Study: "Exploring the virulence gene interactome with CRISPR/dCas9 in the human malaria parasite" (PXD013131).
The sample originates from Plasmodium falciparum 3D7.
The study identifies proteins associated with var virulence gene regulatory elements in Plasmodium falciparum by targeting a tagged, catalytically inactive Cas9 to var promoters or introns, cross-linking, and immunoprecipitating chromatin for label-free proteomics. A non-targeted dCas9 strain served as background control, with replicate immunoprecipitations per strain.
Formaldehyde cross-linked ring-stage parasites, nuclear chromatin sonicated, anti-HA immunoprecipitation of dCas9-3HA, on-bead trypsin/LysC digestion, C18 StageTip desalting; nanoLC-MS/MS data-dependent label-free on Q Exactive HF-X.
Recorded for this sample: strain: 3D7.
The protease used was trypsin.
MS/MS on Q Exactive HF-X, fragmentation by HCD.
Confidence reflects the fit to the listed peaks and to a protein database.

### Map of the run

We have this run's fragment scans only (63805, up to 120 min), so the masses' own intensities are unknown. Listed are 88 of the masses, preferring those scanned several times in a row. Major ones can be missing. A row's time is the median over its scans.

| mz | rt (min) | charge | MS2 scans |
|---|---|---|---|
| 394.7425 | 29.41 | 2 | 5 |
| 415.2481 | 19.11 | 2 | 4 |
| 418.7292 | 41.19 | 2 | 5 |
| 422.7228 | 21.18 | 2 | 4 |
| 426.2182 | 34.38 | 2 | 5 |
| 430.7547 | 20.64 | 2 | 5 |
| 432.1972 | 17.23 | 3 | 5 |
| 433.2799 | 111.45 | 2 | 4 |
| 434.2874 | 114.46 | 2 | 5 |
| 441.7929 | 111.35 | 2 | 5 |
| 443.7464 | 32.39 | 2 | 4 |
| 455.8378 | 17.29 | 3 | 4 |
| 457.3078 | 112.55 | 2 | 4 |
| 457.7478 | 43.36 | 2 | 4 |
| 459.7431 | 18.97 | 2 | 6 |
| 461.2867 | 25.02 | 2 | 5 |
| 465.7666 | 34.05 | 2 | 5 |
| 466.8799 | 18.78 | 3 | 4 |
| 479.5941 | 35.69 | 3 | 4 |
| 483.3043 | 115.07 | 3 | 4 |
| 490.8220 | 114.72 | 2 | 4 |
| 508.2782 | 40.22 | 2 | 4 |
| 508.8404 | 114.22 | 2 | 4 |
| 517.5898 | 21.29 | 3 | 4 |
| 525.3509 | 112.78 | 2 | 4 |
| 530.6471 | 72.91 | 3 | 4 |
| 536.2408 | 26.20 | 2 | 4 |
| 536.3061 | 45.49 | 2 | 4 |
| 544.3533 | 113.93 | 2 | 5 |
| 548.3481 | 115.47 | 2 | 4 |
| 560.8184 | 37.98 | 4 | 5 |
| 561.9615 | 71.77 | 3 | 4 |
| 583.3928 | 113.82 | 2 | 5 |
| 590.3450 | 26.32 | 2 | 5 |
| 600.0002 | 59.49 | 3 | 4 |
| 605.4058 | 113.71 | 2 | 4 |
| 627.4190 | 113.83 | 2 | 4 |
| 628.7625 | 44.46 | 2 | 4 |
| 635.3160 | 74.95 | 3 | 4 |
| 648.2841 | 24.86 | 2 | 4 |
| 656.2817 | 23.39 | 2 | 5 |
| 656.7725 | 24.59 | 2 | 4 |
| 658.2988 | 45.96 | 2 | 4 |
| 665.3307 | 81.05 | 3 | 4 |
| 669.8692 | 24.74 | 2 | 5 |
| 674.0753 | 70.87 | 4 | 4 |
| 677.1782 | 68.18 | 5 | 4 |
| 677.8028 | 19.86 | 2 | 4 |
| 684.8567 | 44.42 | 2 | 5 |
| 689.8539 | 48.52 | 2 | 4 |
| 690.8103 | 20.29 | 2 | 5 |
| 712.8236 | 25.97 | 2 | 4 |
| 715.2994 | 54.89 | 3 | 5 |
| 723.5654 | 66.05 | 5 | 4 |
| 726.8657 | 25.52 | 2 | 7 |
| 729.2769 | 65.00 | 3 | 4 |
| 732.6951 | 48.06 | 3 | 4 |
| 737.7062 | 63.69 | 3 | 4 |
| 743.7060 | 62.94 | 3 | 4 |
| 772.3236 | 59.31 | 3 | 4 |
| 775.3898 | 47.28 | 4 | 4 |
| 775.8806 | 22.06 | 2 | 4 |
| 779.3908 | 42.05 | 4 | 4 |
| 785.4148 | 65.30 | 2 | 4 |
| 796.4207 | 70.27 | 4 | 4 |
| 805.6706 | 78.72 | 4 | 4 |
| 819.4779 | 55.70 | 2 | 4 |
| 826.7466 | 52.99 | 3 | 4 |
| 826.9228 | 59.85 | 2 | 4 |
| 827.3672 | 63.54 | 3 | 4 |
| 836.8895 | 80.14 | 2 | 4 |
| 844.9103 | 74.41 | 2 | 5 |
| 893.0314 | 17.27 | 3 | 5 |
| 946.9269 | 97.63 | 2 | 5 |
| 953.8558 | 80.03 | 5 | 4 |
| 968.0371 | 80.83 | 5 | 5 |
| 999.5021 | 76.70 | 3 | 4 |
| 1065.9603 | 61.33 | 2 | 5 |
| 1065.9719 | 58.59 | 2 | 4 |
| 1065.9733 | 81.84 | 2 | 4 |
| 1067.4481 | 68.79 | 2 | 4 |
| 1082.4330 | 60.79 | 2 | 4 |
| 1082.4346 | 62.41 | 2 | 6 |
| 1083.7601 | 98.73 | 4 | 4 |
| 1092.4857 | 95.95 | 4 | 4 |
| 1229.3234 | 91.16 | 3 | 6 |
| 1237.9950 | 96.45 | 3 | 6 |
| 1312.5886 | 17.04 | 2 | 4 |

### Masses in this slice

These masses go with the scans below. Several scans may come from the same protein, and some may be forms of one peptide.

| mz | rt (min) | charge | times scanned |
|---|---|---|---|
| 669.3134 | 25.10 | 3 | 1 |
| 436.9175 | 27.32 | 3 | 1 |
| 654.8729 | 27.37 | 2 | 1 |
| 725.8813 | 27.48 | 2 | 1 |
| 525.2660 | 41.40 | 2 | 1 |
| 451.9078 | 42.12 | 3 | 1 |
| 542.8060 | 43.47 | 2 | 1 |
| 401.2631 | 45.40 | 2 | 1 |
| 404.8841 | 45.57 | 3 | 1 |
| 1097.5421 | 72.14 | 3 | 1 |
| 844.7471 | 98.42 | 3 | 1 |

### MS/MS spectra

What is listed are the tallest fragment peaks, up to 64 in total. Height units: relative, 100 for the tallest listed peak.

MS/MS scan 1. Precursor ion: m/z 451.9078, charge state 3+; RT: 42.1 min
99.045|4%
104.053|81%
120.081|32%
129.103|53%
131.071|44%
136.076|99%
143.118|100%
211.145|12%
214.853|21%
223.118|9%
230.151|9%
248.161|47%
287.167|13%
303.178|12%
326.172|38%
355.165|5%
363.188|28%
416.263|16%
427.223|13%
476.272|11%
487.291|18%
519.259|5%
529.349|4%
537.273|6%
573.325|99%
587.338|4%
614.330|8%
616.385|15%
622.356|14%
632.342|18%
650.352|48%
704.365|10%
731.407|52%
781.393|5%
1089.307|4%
Proposed peptides:
- KGISTYMPIDTK: high, 98%
From: Cytoadherence linked asexual protein 9 (PF3D7_0935800, Q8I2G2)
Ions assigned: 136.076 is imm. Y, 573.325 is y5, 104.053 is imm. M, 129.103 is y1-H2O, 650.352 is b6, 248.161 is y2, 326.172 is internal PID, 363.188 is y3, 487.291 is b5, 632.342 is b6-H2O, 622.356 is a6, 287.167 is y5++, 211.145 is internal PI, 476.272 is y4, 704.365 is y6, 230.151 is y2-H2O, 781.393 is b7

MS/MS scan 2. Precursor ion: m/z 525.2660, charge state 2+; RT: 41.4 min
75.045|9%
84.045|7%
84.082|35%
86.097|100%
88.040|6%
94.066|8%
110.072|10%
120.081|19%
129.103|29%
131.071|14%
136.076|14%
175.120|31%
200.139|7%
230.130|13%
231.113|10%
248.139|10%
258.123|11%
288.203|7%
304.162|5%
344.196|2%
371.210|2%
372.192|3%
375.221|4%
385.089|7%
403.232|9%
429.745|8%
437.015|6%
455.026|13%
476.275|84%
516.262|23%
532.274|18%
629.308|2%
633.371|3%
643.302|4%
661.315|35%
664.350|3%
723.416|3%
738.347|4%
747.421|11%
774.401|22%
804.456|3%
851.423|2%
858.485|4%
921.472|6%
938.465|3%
Proposed peptides:
- QFIEEVER: high, 99%
From: T-complex protein 1 subunit eta (MAL3P3.6, O77323)
Ions assigned: 86.097 is imm. L/I, 661.315 is y5, 175.120 is y1, 516.262 is parent-H2O++, 774.401 is y6, 120.081 is imm. F, 532.274 is y4, 258.123 is b2-H2O, 248.139 is a2, 403.232 is y3, 84.045 is imm. E-H2O, 921.472 is y7, 304.162 is y2, 643.302 is y5-H2O, 372.192 is b3-NH3, 371.210 is b3-H2O

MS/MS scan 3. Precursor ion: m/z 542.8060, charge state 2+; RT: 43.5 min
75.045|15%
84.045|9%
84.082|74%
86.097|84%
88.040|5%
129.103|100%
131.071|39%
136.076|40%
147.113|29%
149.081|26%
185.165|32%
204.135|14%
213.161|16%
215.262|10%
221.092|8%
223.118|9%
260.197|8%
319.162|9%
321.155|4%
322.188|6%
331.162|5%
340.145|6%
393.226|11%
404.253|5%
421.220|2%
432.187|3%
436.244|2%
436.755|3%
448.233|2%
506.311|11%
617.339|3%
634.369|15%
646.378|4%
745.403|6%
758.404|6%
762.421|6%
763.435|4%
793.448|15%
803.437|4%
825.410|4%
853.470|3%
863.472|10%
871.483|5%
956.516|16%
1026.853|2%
Proposed peptides:
- KYFEIGSLK: high, 99%
From: Cytoadherence linked asexual protein 9 (PF3D7_0935800, Q8I2G2)
Ions assigned: 129.103 is y1-H2O, 86.097 is imm. L/I, 84.082 is imm. K-NH3, 136.076 is imm. Y, 147.113 is y1, 956.516 is y8, 793.448 is y7, 84.045 is imm. E-H2O, 260.197 is y2, 404.253 is y4, 646.378 is y6, 825.410 is b7, 421.220 is b3-H2O
Apparently also in the isolation window: GYTQQLAFR, charge 2, m/z 542.28; its peaks: 221.092 is b2, 322.188 is y2, 393.226 is y3, 506.311 is y4, 634.369 is y5, 863.472 is y7

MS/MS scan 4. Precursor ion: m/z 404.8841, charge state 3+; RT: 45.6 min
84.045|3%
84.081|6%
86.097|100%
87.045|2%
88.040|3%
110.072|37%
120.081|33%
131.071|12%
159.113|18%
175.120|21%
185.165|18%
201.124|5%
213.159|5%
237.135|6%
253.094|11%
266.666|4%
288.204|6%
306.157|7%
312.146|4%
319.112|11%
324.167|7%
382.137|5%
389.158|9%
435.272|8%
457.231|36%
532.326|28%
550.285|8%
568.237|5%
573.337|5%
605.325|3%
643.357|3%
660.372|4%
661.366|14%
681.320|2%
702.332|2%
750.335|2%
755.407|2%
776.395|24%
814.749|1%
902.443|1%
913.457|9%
Proposed peptides:
- LSVHDEPFLR: high, 99%
From: Cytoadherence linked asexual protein 9 (PF3D7_0935800, Q8I2G2)
Ions assigned: 86.097 is imm. L/I, 110.072 is imm. H, 457.231 is y7++, 120.081 is imm. F, 532.326 is y4, 776.395 is y6, 175.120 is y1, 661.366 is y5, 253.094 is internal HD, 913.457 is y7, 435.272 is y3, 550.285 is y9++, 324.167 is internal SVH, 306.157 is internal SVH-H2O, 288.204 is y2, 237.135 is internal VH, 382.137 is internal HDE, 201.124 is b2, 266.666 is y4++, 84.045 is imm. E-H2O, 643.357 is y5-H2O, 88.040 is imm. D, 681.320 is b6

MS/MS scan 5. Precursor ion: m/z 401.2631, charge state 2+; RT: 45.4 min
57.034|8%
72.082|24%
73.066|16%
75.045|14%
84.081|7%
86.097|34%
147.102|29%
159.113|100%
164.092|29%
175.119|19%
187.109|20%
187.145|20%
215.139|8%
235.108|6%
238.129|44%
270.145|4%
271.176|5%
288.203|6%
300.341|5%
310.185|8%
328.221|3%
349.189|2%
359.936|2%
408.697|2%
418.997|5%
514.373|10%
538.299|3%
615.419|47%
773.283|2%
Proposed peptides:
- SVTIILR: fairly high, 95%
From: T-complex protein 1 subunit eta (MAL3P3.6, O77323)
Ions assigned: 159.113 is a2, 615.419 is y5, 86.097 is imm. L/I, 72.082 is imm. V, 187.145 is internal TI-CO, 187.109 is b2, 175.119 is y1, 514.373 is y4, 215.139 is internal TI, 288.203 is y2, 271.176 is y2-NH3, 270.145 is b3-H2O

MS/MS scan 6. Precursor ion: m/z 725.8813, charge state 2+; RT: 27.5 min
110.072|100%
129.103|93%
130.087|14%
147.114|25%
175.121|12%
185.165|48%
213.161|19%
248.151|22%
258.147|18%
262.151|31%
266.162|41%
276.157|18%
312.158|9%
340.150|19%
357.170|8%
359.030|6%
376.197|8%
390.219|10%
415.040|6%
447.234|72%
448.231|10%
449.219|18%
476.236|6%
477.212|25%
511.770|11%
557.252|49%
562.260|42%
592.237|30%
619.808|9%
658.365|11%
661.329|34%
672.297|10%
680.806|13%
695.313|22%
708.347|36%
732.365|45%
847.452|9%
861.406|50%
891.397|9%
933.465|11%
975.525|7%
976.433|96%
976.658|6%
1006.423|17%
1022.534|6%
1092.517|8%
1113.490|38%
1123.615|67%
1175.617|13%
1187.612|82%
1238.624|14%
Proposed peptides:
- VITDFRDKAEEK: fairly high, 90%
From: Eukaryotic translation initiation factor 3 subunit A (PF3D7_1212700, Q8I5S6)
Ions assigned: 129.103 is y1-H2O, 185.165 is a2, 147.114 is y1, 213.161 is b2, 276.157 is y2, 258.147 is y2-H2O, 130.087 is y1-NH3, 1175.617 is b10, 511.770 is y8++, 619.808 is y10++, 975.525 is b8, 476.236 is y4, 1022.534 is y8

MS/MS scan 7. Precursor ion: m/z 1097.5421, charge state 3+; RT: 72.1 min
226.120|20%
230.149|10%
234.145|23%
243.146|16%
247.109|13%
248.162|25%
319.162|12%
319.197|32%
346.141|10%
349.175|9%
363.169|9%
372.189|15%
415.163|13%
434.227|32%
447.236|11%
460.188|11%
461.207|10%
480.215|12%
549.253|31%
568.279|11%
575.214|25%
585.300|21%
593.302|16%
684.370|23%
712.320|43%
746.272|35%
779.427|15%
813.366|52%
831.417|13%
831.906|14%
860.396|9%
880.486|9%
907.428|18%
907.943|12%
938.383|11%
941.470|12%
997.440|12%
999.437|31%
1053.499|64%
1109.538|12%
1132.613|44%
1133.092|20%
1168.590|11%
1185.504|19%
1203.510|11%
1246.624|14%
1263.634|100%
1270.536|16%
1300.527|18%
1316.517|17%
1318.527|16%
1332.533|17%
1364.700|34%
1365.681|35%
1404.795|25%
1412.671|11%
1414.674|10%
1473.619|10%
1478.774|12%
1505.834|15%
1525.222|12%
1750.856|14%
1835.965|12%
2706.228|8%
Proposed peptides:
- NKENVVQEVQEDKGTDITPLPTFDIMDSK: high, 99%
From: Cytoadherence linked asexual protein 9 (PF3D7_0935800, Q8I2G2)
Ions assigned: 1263.634 is y11, 1053.499 is y9, 1364.700 is y12, 684.370 is b6, 234.145 is y2, 585.300 is b5, 226.120 is b2-NH3, 907.428 is b16++, 593.302 is y5, 243.146 is b2, 372.189 is b3, 1246.624 is y11-NH3, 1750.856 is y16, 480.215 is y4, 941.470 is b8, 1168.590 is b10, 568.279 is b5-NH3, 1412.671 is b12, 461.207 is internal PTFD, 349.175 is y3

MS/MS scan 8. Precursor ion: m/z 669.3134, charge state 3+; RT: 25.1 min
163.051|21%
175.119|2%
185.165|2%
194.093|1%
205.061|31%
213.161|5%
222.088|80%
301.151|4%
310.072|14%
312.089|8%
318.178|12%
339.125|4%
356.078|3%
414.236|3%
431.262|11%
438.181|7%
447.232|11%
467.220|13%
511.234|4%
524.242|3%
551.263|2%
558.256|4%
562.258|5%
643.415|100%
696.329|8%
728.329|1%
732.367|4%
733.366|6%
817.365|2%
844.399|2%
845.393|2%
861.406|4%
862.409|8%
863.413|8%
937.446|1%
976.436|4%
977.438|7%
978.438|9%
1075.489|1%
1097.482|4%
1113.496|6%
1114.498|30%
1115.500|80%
Proposed peptides:
- MSQADREKEIHESMASR via the M+1 peak: medium, 75%
From: Cytoadherence linked asexual protein 9 (PF3D7_0935800, Q8I2G2), if the peptide is right
Ions assigned: 551.263 is y5, 175.119 is y1, 817.365 is y7, 1075.489 is b9, 937.446 is y16++

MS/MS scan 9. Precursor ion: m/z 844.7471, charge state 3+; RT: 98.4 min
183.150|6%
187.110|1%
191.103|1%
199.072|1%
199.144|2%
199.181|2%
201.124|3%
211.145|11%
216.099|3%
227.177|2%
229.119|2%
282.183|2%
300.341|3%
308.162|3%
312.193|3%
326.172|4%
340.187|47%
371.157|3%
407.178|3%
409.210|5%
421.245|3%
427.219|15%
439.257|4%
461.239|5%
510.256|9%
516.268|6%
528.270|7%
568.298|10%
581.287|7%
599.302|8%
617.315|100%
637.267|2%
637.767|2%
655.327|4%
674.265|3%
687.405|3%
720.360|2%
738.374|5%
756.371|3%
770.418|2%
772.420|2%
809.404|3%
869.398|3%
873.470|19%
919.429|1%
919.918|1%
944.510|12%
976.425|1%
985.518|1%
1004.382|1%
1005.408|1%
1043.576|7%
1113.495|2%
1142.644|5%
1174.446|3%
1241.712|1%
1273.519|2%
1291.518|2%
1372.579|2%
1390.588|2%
Proposed peptides:
- SQDDEVGDGTTSVVVVAGELLNEAK: fairly high, 90%
From: T-complex protein 1 subunit eta (MAL3P3.6, O77323)
Ions assigned: 873.470 is y8, 944.510 is y9, 1043.576 is y10, 461.239 is y4, 1142.644 is y11, 674.265 is b6, 201.124 is y2-NH3, 216.099 is b2, 687.405 is y6, 1174.446 is b12-H2O, 1273.519 is b13-H2O, 1372.579 is b14-H2O, 1390.588 is b14, 1241.712 is y12, 1004.382 is b10, 199.072 is b2-NH3

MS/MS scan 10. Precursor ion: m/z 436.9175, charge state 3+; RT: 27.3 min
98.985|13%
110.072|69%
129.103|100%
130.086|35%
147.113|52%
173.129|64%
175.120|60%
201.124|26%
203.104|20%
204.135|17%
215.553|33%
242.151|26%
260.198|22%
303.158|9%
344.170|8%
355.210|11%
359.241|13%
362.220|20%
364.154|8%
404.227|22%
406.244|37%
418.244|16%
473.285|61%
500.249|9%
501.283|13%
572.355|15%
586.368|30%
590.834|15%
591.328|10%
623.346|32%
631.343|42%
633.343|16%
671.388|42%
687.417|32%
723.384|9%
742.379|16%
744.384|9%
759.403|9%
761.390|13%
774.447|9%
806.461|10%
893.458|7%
Proposed peptides:
- KLNEHTINALR: high, 99%
From: Cytoadherence linked asexual protein 9 (PF3D7_0935800, Q8I2G2)
Ions assigned: 110.072 is imm. H, 473.285 is y4, 175.120 is y1, 687.417 is y6, 586.368 is y5, 404.227 is y7-NH3++, 359.241 is y3, 806.461 is y7-H2O, 723.384 is b6, 303.158 is b5-NH3++

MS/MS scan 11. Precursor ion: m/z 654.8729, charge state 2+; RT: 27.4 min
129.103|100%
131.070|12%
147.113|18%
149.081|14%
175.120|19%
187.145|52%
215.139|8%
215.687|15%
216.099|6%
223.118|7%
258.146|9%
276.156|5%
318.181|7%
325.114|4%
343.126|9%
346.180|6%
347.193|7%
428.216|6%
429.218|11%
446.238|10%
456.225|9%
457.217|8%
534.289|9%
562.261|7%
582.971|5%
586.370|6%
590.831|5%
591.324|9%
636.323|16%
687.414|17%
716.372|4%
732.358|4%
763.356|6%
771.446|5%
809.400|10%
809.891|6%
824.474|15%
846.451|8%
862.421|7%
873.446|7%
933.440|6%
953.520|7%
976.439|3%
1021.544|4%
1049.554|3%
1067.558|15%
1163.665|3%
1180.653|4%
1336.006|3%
The same neutral mass as scan 10, in a different charge state and at about the same time. Recurring here: scan 10's y1, y5 and y6.
Proposed peptides:
- KLNEHTINALR: high, 99%
From: Cytoadherence linked asexual protein 9 (PF3D7_0935800, Q8I2G2)
Ions assigned: 175.120 is y1, 687.414 is y6, 1067.558 is y9, 824.474 is y7, 534.289 is y9++, 953.520 is y8, 586.370 is y5, 590.831 is y10++, 1180.653 is y10, 1021.544 is b9, 1049.554 is y9-H2O

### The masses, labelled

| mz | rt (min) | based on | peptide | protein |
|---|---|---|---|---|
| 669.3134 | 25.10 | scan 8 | MSQADREKEIHESMASR via the M+1 peak (uncertain) | Cytoadherence linked asexual protein 9 (Q8I2G2), if the peptide is right |
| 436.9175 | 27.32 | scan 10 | KLNEHTINALR | Cytoadherence linked asexual protein 9 (Q8I2G2) |
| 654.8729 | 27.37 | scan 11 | KLNEHTINALR | Cytoadherence linked asexual protein 9 (Q8I2G2) |
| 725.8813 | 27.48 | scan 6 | VITDFRDKAEEK | Eukaryotic translation initiation factor 3 subunit A (Q8I5S6) |
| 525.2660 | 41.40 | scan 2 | QFIEEVER | MAL3P3.6 |
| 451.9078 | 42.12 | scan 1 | KGISTYMPIDTK | Cytoadherence linked asexual protein 9 (Q8I2G2) |
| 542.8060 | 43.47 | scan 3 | KYFEIGSLK | Cytoadherence linked asexual protein 9 (Q8I2G2) |
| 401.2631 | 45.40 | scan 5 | SVTIILR | MAL3P3.6 |
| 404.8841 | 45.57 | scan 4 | LSVHDEPFLR | Cytoadherence linked asexual protein 9 (Q8I2G2) |
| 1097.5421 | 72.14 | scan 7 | NKENVVQEVQEDKGTDITPLPTFDIMDSK | Cytoadherence linked asexual protein 9 (Q8I2G2) |
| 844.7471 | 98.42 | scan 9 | SQDDEVGDGTTSVVVVAGELLNEAK | MAL3P3.6 |

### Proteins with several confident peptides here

- Scans 1, 3, 4, 7, 10 and 11: 5 peptides of Cytoadherence linked asexual protein 9 (PF3D7_0935800, Q8I2G2). These scans cover residues 176-186, 204-215, 275-283, 983-992 and 1257-1285 of its 1340 residues. Scan 8 may belong here too.
- Scans 2, 5 and 9: 3 peptides of T-complex protein 1 subunit eta (MAL3P3.6, O77323). These scans cover residues 87-111, 371-377 and 382-389 of its 539 residues.